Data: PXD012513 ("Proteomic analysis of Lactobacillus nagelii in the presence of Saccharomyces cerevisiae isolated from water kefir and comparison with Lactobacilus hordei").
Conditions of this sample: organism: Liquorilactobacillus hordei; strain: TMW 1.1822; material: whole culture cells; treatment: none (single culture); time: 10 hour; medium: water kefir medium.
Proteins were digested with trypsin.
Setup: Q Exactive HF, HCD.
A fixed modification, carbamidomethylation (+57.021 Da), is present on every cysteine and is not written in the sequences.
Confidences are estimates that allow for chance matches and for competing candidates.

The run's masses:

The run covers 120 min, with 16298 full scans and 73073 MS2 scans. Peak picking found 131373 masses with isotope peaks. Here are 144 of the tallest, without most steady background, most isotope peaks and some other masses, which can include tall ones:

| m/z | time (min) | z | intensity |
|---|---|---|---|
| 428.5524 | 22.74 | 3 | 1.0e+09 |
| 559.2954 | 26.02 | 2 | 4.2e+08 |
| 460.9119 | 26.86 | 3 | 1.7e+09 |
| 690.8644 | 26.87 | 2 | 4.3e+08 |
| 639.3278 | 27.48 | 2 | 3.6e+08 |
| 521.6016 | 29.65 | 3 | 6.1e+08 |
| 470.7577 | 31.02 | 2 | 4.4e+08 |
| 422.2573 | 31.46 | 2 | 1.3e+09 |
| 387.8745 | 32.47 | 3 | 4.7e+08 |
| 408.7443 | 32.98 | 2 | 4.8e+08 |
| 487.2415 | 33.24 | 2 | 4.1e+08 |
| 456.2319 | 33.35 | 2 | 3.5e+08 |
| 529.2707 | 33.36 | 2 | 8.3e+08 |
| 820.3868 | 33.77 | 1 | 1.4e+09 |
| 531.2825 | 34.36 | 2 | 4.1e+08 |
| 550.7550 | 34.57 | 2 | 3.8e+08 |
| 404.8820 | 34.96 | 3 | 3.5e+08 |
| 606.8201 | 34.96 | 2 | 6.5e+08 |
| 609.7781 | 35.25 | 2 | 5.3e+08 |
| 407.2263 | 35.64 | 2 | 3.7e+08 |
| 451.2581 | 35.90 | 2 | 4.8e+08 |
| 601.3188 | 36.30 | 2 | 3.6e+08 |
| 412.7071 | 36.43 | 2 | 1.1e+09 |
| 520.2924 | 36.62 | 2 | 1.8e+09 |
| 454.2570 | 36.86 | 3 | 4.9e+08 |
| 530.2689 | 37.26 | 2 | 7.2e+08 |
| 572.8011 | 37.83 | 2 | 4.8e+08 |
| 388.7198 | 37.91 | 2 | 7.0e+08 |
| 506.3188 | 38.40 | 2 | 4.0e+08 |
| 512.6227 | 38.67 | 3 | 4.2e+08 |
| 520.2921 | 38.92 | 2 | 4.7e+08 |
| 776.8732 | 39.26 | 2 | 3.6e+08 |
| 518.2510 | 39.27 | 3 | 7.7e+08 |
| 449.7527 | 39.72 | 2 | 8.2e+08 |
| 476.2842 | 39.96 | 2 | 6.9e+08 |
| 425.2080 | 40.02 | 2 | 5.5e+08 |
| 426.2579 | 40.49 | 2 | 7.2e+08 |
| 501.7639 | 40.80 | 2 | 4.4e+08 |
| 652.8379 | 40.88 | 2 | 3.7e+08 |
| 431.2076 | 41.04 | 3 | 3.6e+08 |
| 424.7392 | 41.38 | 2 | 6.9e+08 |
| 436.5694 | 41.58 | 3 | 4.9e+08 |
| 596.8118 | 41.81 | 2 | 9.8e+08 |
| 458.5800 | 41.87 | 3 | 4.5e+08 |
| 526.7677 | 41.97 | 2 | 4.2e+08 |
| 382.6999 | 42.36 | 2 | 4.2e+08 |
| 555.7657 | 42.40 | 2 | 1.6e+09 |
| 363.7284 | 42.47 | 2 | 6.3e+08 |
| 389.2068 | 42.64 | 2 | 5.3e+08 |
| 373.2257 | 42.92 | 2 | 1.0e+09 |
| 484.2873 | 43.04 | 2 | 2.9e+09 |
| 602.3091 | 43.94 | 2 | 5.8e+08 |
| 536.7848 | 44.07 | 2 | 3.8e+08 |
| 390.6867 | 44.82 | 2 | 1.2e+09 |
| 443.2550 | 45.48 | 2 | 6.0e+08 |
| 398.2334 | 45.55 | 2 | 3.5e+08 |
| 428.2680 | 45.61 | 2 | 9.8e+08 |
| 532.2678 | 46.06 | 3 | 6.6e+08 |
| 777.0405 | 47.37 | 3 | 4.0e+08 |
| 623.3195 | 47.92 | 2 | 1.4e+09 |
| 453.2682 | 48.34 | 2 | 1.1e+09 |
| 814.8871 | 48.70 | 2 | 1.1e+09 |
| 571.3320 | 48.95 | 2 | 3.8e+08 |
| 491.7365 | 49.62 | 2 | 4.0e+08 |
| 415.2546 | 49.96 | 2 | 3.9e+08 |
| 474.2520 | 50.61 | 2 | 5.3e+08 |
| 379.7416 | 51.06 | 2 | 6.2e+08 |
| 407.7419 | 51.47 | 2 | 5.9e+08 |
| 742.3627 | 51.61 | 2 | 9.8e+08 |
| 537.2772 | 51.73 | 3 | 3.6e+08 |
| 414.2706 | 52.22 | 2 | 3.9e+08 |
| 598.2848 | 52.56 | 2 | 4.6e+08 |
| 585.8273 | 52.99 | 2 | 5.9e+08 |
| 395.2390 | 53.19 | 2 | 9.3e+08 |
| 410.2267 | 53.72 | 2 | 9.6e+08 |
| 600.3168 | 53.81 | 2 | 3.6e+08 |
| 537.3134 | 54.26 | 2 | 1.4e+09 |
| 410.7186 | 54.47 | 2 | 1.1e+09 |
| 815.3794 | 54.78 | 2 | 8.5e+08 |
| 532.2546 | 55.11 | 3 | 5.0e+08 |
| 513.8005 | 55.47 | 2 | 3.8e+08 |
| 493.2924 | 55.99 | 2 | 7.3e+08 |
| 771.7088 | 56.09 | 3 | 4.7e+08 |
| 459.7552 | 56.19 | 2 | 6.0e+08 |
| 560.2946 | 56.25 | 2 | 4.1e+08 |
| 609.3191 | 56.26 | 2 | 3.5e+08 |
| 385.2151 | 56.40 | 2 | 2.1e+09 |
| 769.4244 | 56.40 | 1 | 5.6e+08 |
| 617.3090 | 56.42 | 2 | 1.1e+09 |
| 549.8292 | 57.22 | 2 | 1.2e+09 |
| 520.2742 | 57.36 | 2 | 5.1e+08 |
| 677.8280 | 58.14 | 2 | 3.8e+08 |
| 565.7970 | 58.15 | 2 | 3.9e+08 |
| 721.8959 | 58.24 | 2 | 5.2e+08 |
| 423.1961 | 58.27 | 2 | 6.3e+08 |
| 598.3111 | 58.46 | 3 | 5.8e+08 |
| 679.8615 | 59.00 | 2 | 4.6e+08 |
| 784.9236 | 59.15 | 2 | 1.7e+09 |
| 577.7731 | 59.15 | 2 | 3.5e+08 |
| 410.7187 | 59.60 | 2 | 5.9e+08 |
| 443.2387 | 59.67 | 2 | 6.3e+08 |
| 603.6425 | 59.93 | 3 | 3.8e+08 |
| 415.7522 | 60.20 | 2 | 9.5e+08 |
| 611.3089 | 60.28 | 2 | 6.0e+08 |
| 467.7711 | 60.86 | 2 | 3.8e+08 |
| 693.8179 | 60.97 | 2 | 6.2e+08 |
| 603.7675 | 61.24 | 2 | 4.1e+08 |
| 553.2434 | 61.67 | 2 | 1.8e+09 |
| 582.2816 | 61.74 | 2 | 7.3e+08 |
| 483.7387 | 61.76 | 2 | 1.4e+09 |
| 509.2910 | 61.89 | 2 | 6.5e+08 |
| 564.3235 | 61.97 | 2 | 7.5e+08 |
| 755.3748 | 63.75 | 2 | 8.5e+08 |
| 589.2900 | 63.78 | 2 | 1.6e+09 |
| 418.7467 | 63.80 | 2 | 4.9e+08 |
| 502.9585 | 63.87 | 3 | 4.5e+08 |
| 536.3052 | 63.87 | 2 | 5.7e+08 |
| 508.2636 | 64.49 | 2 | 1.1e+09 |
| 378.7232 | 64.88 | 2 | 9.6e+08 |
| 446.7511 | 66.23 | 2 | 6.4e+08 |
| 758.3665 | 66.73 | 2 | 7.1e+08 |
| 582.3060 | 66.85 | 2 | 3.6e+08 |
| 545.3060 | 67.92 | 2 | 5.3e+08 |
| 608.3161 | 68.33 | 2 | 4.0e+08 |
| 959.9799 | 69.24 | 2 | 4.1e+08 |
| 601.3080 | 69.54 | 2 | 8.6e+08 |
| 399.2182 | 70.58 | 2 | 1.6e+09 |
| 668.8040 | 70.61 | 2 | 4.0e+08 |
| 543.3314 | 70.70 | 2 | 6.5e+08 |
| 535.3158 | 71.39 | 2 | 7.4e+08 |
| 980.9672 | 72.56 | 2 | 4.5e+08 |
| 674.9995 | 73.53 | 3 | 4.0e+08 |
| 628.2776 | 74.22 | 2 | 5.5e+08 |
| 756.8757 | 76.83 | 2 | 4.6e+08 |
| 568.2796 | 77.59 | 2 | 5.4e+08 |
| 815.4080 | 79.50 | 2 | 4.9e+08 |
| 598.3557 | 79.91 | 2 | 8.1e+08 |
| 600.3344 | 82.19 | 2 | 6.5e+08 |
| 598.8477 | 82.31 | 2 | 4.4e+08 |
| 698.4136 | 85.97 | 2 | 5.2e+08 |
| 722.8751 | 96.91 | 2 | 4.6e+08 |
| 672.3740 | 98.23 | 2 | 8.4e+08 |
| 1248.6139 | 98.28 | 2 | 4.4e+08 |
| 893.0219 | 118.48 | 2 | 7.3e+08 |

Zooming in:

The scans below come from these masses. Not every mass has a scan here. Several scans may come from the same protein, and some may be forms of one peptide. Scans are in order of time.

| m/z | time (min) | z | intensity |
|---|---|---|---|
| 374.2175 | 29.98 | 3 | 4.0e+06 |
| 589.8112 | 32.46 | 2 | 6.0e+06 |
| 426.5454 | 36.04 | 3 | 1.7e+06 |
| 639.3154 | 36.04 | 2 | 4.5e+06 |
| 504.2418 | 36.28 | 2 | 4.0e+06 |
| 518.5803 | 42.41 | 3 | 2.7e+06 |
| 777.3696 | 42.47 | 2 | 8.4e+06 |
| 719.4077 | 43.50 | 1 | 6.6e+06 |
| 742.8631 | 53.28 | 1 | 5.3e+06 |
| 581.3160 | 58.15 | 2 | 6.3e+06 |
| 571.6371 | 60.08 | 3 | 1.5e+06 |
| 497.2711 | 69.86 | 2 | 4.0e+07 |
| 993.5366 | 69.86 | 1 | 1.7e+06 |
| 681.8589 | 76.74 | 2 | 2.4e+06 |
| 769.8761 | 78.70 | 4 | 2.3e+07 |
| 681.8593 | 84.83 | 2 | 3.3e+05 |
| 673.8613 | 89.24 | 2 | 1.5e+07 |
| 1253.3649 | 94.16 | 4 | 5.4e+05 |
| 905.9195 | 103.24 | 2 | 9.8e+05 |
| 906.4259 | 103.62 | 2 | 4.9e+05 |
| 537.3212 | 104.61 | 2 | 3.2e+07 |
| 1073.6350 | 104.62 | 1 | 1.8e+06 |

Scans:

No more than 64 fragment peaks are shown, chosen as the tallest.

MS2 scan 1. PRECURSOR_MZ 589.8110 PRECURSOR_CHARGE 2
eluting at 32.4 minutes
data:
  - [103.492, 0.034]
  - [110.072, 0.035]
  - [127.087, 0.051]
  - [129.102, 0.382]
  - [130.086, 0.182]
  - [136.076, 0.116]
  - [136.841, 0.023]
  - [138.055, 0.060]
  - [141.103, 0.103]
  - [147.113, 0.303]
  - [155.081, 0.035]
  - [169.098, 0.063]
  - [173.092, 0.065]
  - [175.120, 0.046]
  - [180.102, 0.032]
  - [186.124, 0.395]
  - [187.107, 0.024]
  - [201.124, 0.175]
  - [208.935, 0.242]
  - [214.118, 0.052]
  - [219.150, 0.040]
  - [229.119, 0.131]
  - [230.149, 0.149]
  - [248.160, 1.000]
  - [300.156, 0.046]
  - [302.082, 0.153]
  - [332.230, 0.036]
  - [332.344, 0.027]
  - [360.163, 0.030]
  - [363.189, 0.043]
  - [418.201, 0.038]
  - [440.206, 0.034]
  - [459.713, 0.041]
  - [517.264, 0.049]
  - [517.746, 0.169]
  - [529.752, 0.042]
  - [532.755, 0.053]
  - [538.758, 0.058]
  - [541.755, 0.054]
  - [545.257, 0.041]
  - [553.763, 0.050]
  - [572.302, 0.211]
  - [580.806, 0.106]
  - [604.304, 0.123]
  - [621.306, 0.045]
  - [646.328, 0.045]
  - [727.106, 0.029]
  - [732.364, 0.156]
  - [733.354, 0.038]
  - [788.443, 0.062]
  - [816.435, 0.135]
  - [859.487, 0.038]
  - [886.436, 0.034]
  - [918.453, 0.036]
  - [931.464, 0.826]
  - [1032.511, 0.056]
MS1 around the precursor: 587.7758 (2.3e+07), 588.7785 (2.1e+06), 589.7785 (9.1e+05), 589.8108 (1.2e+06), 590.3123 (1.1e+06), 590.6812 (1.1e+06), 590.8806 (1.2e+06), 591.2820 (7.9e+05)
Best candidate: VFRNEGIDTK (prob. 75%) / something unlisted (prob. 25%)
Source protein: Lysine--tRNA ligase (lysS, A0A3Q8CDI8, Liquorilactobacillus hordei), if the peptide is right
Interpreted peaks: 129.102 (y1-H2O), 130.086 (y1-NH3), 147.113 (y1), 201.124 (int(ID-CO)), 219.150 (a2), 229.119 (int(ID)), 230.149 (y2-H2O), 248.160 (y2), 300.156 (int(EGI)), 363.189 (y3), 580.806 (parent-H2O++), 646.328 (b5), 788.443 (a7), 816.435 (b7), 931.464 (b8), 1032.511 (b9)

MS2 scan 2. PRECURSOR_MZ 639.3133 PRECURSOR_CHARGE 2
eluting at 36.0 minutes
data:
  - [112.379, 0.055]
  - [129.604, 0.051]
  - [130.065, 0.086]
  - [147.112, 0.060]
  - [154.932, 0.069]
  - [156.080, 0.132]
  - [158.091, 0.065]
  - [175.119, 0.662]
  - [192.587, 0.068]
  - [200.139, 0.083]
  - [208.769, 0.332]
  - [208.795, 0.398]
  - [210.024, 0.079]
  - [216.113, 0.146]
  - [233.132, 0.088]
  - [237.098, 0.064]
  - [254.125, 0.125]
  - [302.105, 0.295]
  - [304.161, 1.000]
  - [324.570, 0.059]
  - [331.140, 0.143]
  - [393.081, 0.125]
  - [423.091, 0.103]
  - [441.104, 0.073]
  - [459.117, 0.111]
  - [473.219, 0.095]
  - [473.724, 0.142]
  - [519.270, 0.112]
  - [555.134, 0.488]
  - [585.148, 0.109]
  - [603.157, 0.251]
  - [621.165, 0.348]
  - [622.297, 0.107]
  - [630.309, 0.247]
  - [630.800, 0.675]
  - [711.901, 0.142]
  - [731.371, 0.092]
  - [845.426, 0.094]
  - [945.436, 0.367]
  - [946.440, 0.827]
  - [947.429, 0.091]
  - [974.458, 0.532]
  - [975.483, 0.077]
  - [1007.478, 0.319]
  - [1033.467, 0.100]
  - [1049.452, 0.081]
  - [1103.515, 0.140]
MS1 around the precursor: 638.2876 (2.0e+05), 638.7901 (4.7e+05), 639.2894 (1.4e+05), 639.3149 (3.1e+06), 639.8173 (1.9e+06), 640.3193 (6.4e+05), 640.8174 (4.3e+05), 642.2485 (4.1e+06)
Best candidate: NRFEAQVEER (prob. 85%) / something unlisted (prob. 15%)
Source protein: Lysine--tRNA ligase (lysS, A0A3Q8CDI8, Liquorilactobacillus hordei)
Interpreted peaks: 158.091 (y1-NH3), 175.119 (y1), 254.125 (b2-NH3), 304.161 (y2), 630.309 (parent-H2O++), 630.800 (parent-NH3++), 731.371 (y6), 845.426 (b7), 1007.478 (y8), 1103.515 (b9)

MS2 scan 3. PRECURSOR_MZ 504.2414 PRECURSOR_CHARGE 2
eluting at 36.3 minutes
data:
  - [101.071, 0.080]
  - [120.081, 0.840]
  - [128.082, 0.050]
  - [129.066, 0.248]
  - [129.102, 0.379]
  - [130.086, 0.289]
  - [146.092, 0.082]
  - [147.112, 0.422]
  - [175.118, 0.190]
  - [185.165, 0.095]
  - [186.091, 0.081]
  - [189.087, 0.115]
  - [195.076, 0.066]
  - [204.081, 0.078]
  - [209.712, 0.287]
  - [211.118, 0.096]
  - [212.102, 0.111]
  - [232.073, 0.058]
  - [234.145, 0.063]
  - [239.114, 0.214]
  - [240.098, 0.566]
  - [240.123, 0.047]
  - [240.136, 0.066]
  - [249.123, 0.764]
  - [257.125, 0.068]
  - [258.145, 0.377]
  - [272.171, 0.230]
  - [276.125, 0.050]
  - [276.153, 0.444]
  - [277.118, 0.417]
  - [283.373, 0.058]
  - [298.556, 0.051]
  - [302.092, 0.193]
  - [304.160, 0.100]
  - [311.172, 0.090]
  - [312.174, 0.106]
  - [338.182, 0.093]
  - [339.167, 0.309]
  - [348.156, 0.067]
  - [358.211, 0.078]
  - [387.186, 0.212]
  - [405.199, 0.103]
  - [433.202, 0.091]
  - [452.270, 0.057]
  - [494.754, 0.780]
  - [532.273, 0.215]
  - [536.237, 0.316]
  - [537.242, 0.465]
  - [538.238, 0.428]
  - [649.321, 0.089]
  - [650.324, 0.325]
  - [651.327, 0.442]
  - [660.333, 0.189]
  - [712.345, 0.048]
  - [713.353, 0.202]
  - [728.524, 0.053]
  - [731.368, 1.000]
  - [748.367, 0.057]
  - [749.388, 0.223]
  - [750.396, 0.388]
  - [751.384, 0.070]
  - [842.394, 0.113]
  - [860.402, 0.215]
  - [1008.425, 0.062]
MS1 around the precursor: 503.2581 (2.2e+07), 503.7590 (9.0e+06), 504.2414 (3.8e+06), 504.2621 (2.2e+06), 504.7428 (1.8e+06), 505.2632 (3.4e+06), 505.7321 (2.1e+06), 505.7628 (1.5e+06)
Against scan 2, this peptide measures about 270.14 Da lighter. Shared peaks include that scan's y1, y2 and y6.
Best candidate: FEAQVEER (prob. 99%)
Source protein: Lysine--tRNA ligase (lysS, A0A3Q8CDI8, Liquorilactobacillus hordei)
Interpreted peaks: 101.071 (immonium Q), 120.081 (immonium F), 175.118 (y1), 249.123 (a2), 277.118 (b2), 304.160 (y2), 348.156 (b3), 433.202 (y3), 532.273 (y4), 660.333 (y5), 713.353 (y6-H2O), 731.368 (y6), 842.394 (y7-H2O), 860.402 (y7)

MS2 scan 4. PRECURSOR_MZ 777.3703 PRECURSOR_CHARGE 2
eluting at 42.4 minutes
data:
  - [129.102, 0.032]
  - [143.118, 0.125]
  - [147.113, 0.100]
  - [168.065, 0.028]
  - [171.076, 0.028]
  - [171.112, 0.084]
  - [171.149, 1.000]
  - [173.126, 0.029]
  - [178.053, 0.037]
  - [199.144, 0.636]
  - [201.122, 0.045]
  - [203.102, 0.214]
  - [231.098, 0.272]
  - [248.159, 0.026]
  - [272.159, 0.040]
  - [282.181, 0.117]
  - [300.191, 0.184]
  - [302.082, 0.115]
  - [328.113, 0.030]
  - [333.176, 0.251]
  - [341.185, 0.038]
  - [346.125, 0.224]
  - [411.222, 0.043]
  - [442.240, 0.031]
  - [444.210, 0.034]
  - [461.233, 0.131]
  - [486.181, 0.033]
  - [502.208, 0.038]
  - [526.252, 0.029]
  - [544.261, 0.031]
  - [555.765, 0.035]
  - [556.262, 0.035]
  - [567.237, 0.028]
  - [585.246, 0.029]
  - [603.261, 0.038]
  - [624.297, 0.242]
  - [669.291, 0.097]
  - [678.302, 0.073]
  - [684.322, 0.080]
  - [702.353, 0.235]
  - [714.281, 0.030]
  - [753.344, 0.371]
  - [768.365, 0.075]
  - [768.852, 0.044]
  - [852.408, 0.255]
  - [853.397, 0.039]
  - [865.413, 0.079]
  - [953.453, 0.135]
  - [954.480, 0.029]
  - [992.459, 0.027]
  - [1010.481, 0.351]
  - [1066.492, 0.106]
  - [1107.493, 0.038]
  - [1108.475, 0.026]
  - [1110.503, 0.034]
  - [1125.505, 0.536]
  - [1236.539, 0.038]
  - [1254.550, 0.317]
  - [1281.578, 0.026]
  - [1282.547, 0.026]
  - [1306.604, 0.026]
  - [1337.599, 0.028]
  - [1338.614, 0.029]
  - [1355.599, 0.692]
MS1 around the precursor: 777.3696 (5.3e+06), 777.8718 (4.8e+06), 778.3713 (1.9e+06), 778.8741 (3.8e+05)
Best candidate: VVTEDGTVEYQGEK (prob. 99%)
Source protein: Lysine--tRNA ligase (lysS, A0A3Q8CDI8, Liquorilactobacillus hordei)
Interpreted peaks: 129.102 (y1-H2O), 147.113 (y1), 171.149 (a2), 173.126 (int(VT-CO)), 199.144 (b2), 201.122 (int(VT)), 203.102 (int(TE-CO)), 231.098 (int(TE)), 282.181 (b3-H2O), 300.191 (b3), 328.113 (int(TED-H2O)), 333.176 (y3), 346.125 (int(TED)), 411.222 (b4-H2O), 444.210 (y4-NH3), 461.233 (y4), 526.252 (b5-H2O), 544.261 (b5), 624.297 (y5), 669.291 (y12-H2O++), 678.302 (y12++), 684.322 (b7-H2O), 753.344 (y6), 768.365 (parent-H2O++), 768.852 (parent-NH3++), 852.408 (y7), 953.453 (y8), 992.459 (y9-H2O), 1010.481 (y9), 1107.493 (y10-H2O), 1108.475 (y10-NH3), 1125.505 (y10), 1236.539 (y11-H2O), 1254.550 (y11), 1337.599 (y12-H2O), 1355.599 (y12)

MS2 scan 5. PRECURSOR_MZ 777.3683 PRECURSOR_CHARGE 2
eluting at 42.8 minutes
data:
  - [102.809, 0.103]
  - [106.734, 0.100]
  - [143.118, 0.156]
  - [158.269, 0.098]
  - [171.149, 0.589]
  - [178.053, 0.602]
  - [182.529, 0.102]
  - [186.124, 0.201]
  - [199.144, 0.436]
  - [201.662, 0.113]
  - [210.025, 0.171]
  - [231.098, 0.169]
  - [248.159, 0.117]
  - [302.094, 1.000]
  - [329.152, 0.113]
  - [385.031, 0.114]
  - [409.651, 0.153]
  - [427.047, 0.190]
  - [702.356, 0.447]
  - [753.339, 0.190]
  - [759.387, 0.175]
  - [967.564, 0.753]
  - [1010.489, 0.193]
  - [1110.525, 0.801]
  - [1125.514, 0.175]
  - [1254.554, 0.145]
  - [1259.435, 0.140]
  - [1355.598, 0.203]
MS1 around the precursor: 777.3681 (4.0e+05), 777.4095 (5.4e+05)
Same precursor as scan 4 and at about the same time. The peaks in common include that scan's b2, y6, y9, y10, y11 and y12.
Best candidate: VVTEDGTVEYQGEK (prob. 90%)
Source protein: Lysine--tRNA ligase (lysS, A0A3Q8CDI8, Liquorilactobacillus hordei)
Interpreted peaks: 171.149 (a2), 199.144 (b2), 753.339 (y6), 1010.489 (y9), 1125.514 (y10), 1254.554 (y11), 1355.598 (y12)

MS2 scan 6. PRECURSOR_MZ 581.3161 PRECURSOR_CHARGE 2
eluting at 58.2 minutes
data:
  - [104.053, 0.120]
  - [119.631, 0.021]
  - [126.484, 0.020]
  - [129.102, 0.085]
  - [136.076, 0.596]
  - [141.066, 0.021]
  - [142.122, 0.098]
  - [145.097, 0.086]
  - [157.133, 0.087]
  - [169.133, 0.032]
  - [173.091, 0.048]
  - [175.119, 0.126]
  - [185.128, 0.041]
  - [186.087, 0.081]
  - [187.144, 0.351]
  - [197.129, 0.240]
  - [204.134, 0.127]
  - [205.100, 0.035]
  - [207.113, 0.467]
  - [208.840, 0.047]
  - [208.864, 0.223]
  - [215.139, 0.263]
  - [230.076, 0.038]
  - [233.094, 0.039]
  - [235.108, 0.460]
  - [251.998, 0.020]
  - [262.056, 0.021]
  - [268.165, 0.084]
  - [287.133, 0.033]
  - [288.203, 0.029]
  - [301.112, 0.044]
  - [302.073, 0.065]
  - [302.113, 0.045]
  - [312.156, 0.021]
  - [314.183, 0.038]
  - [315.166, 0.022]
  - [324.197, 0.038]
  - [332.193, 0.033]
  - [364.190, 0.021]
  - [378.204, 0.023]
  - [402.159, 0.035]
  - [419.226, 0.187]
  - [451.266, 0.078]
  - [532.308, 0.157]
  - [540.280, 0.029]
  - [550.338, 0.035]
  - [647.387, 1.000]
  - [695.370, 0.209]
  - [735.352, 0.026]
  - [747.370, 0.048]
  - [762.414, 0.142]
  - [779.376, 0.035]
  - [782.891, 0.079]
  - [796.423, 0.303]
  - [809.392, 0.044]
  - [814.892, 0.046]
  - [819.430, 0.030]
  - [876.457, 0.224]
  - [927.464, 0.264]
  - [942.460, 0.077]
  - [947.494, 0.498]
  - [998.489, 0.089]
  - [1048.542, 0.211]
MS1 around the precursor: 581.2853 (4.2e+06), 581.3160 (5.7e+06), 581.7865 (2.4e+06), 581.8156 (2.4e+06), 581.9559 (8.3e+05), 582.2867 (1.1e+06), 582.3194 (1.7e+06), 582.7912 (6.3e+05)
Best candidate: ITANDPVYIR (prob. 99%)
Source protein: Uncharacterized protein (BSQ49_02090, A0A3Q8CB86, Liquorilactobacillus hordei)
Interpreted peaks: 136.076 (immonium Y), 145.097 (int(TA-CO)), 173.091 (int(TA)), 175.119 (y1), 186.087 (int(AN)), 187.144 (a2), 197.129 (b2-H2O), 215.139 (b2), 230.076 (int(ND)), 268.165 (b3-H2O), 287.133 (int(TAN)), 288.203 (y2), 301.112 (int(AND)), 312.156 (int(DPV)), 324.197 (y5++), 402.159 (int(TAND)), 451.266 (y3), 550.338 (y4), 647.387 (y5), 762.414 (y6), 876.457 (y7), 947.494 (y8), 1048.542 (y9)
Further peaks fit a co-eluting peptide: YAMTYLSQGK (2+), giving 204.134 (y2), 235.108 (b2), 332.193 (y3), 419.226 (y4), 532.308 (y5), 695.370 (y6), 796.423 (y7), 927.464 (y8)

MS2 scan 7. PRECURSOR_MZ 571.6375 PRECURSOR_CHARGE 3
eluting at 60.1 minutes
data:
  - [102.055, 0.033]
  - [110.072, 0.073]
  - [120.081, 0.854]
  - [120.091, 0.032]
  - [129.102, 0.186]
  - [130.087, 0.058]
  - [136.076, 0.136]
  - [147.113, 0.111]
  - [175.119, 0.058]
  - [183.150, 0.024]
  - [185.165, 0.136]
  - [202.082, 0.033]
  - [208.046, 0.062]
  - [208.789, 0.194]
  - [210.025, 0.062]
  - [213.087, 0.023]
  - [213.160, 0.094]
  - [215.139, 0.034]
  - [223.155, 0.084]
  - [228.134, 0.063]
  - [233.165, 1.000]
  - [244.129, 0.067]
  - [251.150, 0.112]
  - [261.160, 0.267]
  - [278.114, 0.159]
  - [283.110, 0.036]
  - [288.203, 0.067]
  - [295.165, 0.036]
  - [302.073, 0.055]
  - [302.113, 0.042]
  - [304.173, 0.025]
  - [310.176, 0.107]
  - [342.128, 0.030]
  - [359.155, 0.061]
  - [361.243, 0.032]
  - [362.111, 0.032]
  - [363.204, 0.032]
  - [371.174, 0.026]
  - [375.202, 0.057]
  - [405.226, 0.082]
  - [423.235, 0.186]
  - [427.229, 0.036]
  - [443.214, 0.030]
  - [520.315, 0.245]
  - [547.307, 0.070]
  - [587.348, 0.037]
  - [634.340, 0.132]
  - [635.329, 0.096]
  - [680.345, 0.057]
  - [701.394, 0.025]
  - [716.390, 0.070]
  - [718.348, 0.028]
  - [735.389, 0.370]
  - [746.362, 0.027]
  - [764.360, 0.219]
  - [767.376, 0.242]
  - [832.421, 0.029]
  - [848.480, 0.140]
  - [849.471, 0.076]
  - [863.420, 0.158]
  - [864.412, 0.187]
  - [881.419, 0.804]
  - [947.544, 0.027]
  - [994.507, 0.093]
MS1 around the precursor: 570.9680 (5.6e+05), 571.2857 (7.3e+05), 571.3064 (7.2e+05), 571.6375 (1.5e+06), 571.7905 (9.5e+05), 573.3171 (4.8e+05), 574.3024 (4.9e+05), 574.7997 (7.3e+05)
Best candidate: IVTERIHNDDM[Oxidation]LLK (prob. 60%) / something unlisted (prob. 40%)
Source protein: Protein EFR3 (EFR3, Q03653, Saccharomyces cerevisiae), if the peptide is right
Interpreted peaks: 102.055 (immonium E), 110.072 (immonium H), 129.102 (y1-H2O), 130.087 (y1-NH3), 147.113 (y1), 185.165 (a2), 213.160 (b2), 520.315 (y4), 718.348 (b12-H2O++), 864.412 (y7)

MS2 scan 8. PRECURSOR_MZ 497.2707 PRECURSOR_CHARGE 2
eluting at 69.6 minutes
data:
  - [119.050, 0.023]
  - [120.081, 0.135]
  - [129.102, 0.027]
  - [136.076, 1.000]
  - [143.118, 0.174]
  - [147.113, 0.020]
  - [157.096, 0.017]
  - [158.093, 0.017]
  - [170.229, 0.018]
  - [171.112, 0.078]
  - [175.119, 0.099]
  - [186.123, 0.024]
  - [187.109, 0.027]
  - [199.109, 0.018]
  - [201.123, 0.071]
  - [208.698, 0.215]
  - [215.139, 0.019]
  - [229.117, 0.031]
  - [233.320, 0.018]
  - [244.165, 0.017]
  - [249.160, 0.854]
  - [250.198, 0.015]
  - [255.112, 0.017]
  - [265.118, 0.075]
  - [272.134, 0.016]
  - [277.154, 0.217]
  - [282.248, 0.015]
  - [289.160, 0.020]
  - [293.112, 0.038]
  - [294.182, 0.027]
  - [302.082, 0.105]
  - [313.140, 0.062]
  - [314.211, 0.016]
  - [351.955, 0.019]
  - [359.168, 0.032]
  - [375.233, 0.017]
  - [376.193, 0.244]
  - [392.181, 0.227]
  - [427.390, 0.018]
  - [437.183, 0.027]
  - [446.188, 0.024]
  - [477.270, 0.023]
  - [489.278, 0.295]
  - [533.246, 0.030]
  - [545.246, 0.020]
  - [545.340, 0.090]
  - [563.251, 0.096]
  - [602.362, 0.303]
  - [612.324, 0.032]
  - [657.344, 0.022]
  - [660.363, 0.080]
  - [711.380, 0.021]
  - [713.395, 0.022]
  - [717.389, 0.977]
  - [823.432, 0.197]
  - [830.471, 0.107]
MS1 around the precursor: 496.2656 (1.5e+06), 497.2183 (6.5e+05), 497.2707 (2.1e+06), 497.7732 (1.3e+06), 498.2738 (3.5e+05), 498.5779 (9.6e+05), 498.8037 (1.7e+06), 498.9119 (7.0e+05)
Best candidate: YLDLISNR (prob. 99%)
Source protein: Lysine--tRNA ligase (lysS, A0A3Q8CDI8, Liquorilactobacillus hordei)
Interpreted peaks: 136.076 (immonium Y), 158.093 (y1-NH3), 175.119 (y1), 201.123 (int(IS)), 229.117 (int(LD)), 249.160 (a2), 272.134 (y2-NH3), 277.154 (b2), 289.160 (y2), 359.168 (y3-NH3), 376.193 (y3), 392.181 (b3), 489.278 (y4), 602.362 (y5), 717.389 (y6), 830.471 (y7)
Further peaks fit a co-eluting peptide: AVYDGLLSR (2+), giving 171.112 (b2), 375.233 (y3), 545.340 (y5), 660.363 (y6), 823.432 (y7)

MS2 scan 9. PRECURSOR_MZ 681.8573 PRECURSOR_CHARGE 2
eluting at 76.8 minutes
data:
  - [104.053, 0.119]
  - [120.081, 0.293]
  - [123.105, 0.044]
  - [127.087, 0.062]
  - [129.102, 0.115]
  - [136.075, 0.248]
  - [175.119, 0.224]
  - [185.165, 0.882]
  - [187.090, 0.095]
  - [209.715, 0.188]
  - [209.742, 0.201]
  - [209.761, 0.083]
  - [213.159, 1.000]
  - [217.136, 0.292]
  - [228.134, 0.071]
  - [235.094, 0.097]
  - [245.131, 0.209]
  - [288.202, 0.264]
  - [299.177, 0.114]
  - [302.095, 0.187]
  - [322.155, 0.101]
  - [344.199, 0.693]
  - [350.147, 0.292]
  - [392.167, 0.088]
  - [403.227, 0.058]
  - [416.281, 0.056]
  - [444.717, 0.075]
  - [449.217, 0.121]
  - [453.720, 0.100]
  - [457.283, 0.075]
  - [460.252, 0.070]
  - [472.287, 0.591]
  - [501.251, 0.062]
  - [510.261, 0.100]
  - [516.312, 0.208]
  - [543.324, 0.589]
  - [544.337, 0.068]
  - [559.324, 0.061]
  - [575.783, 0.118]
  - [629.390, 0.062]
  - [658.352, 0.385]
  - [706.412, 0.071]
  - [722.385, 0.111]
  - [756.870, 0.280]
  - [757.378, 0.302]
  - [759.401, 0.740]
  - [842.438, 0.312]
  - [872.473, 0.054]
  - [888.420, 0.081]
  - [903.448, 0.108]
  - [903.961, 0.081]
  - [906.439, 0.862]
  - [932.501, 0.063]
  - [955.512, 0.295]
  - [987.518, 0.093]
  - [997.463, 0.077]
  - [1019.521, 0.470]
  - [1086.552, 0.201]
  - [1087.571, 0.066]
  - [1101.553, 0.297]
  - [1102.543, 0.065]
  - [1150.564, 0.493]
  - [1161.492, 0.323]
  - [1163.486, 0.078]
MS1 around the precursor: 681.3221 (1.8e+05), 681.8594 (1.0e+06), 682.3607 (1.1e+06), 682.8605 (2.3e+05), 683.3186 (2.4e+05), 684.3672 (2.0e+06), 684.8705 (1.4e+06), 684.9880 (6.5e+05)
Best candidate: LVMLM[Oxidation]TDAPSIR (prob. 99%)
Source protein: Lysine--tRNA ligase (lysS, A0A3Q8CDI8, Liquorilactobacillus hordei)
Interpreted peaks: 104.053 (immonium M), 175.119 (y1), 185.165 (a2), 213.159 (b2), 217.136 (int(ML-CO)), 245.131 (int(ML)), 288.202 (y2), 344.199 (b3), 392.167 (int(MLM[Oxidation])), 444.717 (y8-H2O++), 453.720 (y8++), 457.283 (b4), 472.287 (y4), 501.251 (y9-H2O++), 510.261 (y9++), 543.324 (y5), 575.783 (y10++), 658.352 (y6), 759.401 (y7), 842.438 (y8-CH4SO), 888.420 (y8-H2O), 906.439 (y8), 1019.521 (y9), 1086.552 (y10-CH4SO), 1150.564 (y10)

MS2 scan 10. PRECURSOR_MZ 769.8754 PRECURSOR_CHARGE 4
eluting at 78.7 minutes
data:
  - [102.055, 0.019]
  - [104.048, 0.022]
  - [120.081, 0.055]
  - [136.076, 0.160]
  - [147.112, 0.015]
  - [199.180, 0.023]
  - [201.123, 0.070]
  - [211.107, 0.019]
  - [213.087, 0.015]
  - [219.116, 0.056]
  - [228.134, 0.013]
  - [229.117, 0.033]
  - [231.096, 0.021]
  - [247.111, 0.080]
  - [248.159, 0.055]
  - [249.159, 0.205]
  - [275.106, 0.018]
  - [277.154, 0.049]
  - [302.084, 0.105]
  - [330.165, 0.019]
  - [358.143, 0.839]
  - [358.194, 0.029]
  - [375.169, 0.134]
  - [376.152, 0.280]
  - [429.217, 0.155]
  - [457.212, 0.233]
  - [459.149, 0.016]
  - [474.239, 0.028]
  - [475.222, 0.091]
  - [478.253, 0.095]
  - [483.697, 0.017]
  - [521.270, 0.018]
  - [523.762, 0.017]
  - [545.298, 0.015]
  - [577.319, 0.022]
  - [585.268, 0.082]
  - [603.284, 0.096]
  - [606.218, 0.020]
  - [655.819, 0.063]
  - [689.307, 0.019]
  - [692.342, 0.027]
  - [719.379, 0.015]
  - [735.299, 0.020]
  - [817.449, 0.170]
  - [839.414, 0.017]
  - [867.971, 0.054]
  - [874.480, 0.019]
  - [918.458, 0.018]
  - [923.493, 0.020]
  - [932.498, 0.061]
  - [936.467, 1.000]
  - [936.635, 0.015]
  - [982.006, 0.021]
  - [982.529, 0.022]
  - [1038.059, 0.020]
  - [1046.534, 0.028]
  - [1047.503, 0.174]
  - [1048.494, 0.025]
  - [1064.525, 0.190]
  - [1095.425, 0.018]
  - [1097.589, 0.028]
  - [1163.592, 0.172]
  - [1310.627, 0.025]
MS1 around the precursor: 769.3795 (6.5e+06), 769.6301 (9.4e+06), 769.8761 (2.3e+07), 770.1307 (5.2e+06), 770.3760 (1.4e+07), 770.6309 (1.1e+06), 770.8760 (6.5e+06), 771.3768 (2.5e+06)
Best candidate: YLDDN[Deamidated]NFTEVETPVLHNQAGGAAARPFK picked at isotope +1 (prob. 45%) / YLDDNN[Deamidated]FTEVETPVLHNQAGGAAARPFK picked at isotope +1 (prob. 40%) / YLDDNNFTEVETPVLHNQAGGAAARPFK picked at isotope +2 (prob. 5%)
Source protein: Lysine--tRNA ligase (lysS, A0A3Q8CDI8, Liquorilactobacillus hordei)
Interpreted peaks for the leading candidate: 102.055 (immonium E), 120.081 (immonium F), 136.076 (immonium Y), 147.112 (y1), 249.159 (a2), 277.154 (b2), 545.298 (y16+++), 719.379 (y14++), 817.449 (y16++), 867.971 (y17++), 874.480 (y9), 923.493 (y18-H2O++), 932.498 (y18++), 1046.534 (y20++), 1095.425 (b9-H2O)

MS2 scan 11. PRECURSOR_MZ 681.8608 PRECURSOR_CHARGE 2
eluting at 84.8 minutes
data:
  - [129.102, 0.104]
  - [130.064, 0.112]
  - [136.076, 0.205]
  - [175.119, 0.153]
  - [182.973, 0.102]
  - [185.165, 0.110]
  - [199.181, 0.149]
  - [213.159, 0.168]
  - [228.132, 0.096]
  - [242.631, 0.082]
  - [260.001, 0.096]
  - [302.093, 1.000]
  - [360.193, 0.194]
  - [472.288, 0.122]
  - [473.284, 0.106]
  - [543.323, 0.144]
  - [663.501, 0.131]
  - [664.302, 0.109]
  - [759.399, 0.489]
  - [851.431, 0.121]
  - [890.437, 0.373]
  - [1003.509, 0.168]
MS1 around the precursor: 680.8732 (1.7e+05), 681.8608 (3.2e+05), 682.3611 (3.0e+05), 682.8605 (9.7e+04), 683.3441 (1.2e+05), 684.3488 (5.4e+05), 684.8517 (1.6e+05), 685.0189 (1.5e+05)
The same precursor as scan 9, but 8 min later. A modification may sit on another residue here, which would move the fragments between the two sites. Shared peaks include scan 9's b2, y1, y4, y5 and y7.
Best candidate: LVM[Oxidation]LMTDAPSIR (prob. 99%)
Source protein: Lysine--tRNA ligase (lysS, A0A3Q8CDI8, Liquorilactobacillus hordei)
Interpreted peaks: 175.119 (y1), 185.165 (a2), 213.159 (b2), 360.193 (b3), 472.288 (y4), 543.323 (y5), 759.399 (y7), 890.437 (y8)

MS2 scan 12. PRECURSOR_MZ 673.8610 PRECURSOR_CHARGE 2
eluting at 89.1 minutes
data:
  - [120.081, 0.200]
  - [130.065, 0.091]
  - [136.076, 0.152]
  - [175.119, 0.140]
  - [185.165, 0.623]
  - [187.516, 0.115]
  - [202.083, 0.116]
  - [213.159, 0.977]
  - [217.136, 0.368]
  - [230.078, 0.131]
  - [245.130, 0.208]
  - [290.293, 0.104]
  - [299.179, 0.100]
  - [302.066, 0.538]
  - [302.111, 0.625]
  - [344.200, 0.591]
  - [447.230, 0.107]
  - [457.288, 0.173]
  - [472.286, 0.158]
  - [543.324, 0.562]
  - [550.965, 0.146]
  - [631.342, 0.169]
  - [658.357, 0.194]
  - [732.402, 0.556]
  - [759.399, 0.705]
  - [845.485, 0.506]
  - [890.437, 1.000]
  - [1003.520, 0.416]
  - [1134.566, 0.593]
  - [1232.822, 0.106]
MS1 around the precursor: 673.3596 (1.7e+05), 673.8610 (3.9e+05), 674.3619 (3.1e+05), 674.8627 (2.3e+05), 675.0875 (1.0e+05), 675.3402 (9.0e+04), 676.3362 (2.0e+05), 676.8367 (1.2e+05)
Compared with scan 9, this peptide measures about 15.99 Da lighter. Shared peaks include scan 9's b2, b3, b4, y1, y4, y5, y6 and y7. Shifted by that mass: scan 9's y8 to 890.437, y9 to 1003.520, y10 to 1134.566.
Best candidate: LVMLMTDAPSIR (prob. 99%)
Source protein: Lysine--tRNA ligase (lysS, A0A3Q8CDI8, Liquorilactobacillus hordei)
Interpreted peaks: 175.119 (y1), 185.165 (a2), 213.159 (b2), 217.136 (int(ML-CO)), 245.130 (int(ML)), 344.200 (b3), 457.288 (b4), 472.286 (y4), 543.324 (y5), 658.357 (y6), 759.399 (y7), 890.437 (y8), 1003.520 (y9), 1134.566 (y10)

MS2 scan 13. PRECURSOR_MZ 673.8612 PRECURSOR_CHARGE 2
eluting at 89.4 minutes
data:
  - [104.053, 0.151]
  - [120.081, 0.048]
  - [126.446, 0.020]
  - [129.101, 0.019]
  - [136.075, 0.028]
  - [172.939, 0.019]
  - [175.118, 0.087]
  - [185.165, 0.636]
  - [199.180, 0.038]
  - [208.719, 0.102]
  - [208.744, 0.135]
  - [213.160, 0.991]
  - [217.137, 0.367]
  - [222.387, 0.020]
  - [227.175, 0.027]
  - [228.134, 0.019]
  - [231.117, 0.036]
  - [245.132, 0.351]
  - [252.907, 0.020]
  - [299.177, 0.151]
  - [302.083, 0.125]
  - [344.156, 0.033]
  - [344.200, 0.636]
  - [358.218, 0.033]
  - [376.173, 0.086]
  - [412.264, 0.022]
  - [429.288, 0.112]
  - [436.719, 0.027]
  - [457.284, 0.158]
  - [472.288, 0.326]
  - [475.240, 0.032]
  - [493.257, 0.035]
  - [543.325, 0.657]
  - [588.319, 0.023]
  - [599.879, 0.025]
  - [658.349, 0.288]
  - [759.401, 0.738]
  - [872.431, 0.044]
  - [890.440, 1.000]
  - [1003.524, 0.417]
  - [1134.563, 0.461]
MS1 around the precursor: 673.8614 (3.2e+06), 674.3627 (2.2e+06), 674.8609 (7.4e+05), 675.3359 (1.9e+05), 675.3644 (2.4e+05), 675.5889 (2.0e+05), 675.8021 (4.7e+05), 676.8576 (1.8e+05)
The same precursor as scan 12 and at about the same time. Shared peaks include scan 12's y1, y4, y5, y6, y7, y8, y9 and y10.
Best candidate: LVMLMTDAPSIR (prob. 99%)
Source protein: Lysine--tRNA ligase (lysS, A0A3Q8CDI8, Liquorilactobacillus hordei)
Interpreted peaks: 104.053 (immonium M), 175.118 (y1), 185.165 (a2), 213.160 (b2), 217.137 (int(ML-CO)), 231.117 (int(VM)), 245.132 (int(ML)), 344.200 (b3), 376.173 (int(MLM)), 429.288 (a4), 436.719 (y8-H2O++), 457.284 (b4), 472.288 (y4), 475.240 (int(VMLM)), 493.257 (y9-H2O++), 543.325 (y5), 588.319 (b5), 658.349 (y6), 759.401 (y7), 872.431 (y8-H2O), 890.440 (y8), 1003.524 (y9), 1134.563 (y10)

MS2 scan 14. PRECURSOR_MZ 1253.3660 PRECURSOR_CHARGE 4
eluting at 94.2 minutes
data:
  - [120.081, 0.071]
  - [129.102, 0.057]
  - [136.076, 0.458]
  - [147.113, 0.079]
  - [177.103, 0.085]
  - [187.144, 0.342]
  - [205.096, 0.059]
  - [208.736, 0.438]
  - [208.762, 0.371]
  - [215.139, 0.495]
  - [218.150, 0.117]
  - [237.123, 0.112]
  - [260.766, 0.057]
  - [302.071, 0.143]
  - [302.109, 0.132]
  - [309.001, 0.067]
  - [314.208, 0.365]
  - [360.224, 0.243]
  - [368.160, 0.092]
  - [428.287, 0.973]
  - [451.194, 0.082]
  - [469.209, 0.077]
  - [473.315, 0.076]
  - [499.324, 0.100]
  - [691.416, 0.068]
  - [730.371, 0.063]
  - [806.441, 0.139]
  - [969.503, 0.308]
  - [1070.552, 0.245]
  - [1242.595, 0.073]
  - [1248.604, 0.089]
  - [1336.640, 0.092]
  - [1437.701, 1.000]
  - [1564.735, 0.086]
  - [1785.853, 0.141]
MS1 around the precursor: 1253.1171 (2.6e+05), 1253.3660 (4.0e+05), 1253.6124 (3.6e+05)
Best candidate: unidentified

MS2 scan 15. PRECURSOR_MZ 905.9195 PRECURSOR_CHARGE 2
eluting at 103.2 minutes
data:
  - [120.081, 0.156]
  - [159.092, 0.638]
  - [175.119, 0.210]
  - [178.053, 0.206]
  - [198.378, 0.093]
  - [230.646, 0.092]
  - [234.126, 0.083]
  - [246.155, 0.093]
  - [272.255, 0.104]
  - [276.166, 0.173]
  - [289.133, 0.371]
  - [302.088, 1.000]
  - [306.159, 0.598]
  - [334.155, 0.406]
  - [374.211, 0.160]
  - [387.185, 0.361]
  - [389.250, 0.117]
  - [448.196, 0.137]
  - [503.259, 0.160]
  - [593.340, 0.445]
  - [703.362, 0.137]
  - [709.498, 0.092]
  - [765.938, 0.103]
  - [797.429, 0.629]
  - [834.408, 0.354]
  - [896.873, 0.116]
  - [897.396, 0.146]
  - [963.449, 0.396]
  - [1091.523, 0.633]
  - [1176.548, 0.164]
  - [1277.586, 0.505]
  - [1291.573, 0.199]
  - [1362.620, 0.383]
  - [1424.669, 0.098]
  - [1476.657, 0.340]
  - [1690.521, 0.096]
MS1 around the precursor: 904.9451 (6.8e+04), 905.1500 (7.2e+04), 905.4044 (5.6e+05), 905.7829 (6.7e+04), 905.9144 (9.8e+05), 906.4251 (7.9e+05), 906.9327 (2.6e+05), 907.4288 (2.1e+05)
Best candidate: TGIDFWQEMSIEQAR (prob. 90%)
Source protein: Lysine--tRNA ligase (lysS, A0A3Q8CDI8, Liquorilactobacillus hordei)
Interpreted peaks: 120.081 (immonium F), 159.092 (immonium W), 175.119 (y1), 246.155 (y2), 306.159 (int(FW-CO)), 334.155 (int(FW)), 374.211 (y3), 387.185 (b4), 503.259 (y4), 703.362 (y6), 834.408 (y7), 897.396 (parent-NH3++), 963.449 (y8), 1091.523 (y9), 1277.586 (y10), 1291.573 (b11-NH3), 1424.669 (y11)

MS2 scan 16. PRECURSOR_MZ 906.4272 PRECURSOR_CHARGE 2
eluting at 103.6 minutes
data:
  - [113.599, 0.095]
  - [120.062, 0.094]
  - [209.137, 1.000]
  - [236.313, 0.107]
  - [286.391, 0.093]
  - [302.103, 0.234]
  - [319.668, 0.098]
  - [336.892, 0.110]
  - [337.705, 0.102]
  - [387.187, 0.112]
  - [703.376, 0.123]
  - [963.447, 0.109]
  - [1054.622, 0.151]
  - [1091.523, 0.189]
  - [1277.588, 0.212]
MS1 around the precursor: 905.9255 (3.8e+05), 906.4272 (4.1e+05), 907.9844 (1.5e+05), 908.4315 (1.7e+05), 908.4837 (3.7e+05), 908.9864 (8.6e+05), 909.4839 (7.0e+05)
Best candidate: TGIDFWQEMSIEQAR picked at isotope +1 (prob. 90%)
Source protein: Lysine--tRNA ligase (lysS, A0A3Q8CDI8, Liquorilactobacillus hordei)
Interpreted peaks: 387.187 (b4), 703.376 (y6), 963.447 (y8), 1091.523 (y9), 1277.588 (y10)

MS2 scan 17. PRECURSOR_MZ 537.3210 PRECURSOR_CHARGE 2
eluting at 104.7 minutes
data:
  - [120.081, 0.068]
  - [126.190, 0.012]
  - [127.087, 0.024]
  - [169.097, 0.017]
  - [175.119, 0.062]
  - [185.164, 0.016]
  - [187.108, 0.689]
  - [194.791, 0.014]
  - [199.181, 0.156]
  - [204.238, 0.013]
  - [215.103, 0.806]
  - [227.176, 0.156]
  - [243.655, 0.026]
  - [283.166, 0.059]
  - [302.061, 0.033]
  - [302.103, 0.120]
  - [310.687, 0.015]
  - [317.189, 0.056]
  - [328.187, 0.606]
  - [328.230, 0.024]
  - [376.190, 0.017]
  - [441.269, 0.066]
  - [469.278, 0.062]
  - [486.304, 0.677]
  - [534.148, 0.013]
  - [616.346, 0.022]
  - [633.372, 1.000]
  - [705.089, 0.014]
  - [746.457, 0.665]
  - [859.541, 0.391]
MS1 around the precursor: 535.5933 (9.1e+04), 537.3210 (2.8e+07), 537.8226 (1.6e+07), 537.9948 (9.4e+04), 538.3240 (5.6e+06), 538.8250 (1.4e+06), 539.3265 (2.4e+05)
Best candidate: DVLLFPTLR (prob. 99%)
Source protein: Lysine--tRNA ligase (lysS, A0A3Q8CDI8, Liquorilactobacillus hordei)
Interpreted peaks: 120.081 (immonium F), 175.119 (y1), 187.108 (a2), 199.181 (int(LL-CO)), 215.103 (b2), 227.176 (int(LL)), 243.655 (y4++), 317.189 (y5++), 328.187 (b3), 441.269 (b4), 469.278 (y4-NH3), 486.304 (y4), 616.346 (y5-NH3), 633.372 (y5), 746.457 (y6), 859.541 (y7)

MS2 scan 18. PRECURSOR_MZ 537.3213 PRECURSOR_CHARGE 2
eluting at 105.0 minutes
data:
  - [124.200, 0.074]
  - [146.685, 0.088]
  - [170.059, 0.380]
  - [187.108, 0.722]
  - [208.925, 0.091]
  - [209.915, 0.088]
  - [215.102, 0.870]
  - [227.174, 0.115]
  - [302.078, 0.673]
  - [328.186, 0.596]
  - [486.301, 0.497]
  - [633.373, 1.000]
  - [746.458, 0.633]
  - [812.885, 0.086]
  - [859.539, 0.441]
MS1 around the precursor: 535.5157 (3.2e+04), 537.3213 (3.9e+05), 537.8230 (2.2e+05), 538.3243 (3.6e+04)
Same precursor as scan 17 and at about the same time. Recurring here: scan 17's b2, b3, y4, y5, y6 and y7.
Best candidate: DVLLFPTLR (prob. 99%)
Source protein: Lysine--tRNA ligase (lysS, A0A3Q8CDI8, Liquorilactobacillus hordei)
Interpreted peaks: 187.108 (a2), 215.102 (b2), 227.174 (int(LL)), 328.186 (b3), 486.301 (y4), 633.373 (y5), 746.458 (y6), 859.539 (y7)

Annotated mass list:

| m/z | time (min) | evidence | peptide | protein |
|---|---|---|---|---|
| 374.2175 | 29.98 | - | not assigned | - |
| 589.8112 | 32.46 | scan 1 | VFRNEGIDTK (uncertain) | lysS, if the peptide is right |
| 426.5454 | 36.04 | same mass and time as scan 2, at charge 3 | NRFEAQVEER | lysS |
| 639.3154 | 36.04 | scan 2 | NRFEAQVEER | lysS |
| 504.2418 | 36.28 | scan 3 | FEAQVEER | lysS |
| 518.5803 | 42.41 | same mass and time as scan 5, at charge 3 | VVTEDGTVEYQGEK | lysS |
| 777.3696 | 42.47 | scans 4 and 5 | VVTEDGTVEYQGEK | lysS |
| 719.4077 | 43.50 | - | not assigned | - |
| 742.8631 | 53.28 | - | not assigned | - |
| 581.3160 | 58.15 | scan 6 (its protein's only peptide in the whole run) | ITANDPVYIR | Uncharacterized protein (A0A3Q8CB86) (rests on one peptide) |
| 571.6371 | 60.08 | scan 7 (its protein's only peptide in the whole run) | IVTERIHNDDM[Oxidation]LLK (uncertain) | EFR3, if the peptide is right (rests on one peptide) |
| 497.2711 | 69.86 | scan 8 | YLDLISNR | lysS |
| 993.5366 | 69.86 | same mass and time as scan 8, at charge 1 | YLDLISNR | lysS |
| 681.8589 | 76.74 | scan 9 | LVMLM[Oxidation]TDAPSIR | lysS |
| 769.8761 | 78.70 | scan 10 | YLDDN[Deamidated]NFTEVETPVLHNQAGGAAARPFK picked at isotope +1 (uncertain) | lysS |
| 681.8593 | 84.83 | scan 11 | LVM[Oxidation]LMTDAPSIR | lysS |
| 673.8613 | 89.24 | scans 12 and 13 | LVMLMTDAPSIR | lysS |
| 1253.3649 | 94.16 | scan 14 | not assigned | - |
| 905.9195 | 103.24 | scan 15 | TGIDFWQEMSIEQAR | lysS |
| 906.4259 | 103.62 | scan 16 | TGIDFWQEMSIEQAR picked at isotope +1 | lysS |
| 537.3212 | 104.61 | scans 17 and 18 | DVLLFPTLR | lysS |
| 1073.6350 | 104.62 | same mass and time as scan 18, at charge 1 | DVLLFPTLR | lysS |

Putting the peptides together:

- Scans 2, 3, 4, 5, 8, 9, 10, 11, 12, 13, 15, 16, 17 and 18: 8 peptides of Lysine--tRNA ligase (lysS, A0A3Q8CDI8, Liquorilactobacillus hordei). These scans cover residues 157-164, 183-210, 290-303, 323-337, 423-432 and 467-487 of its 491 residues. Scan 1 may belong here too.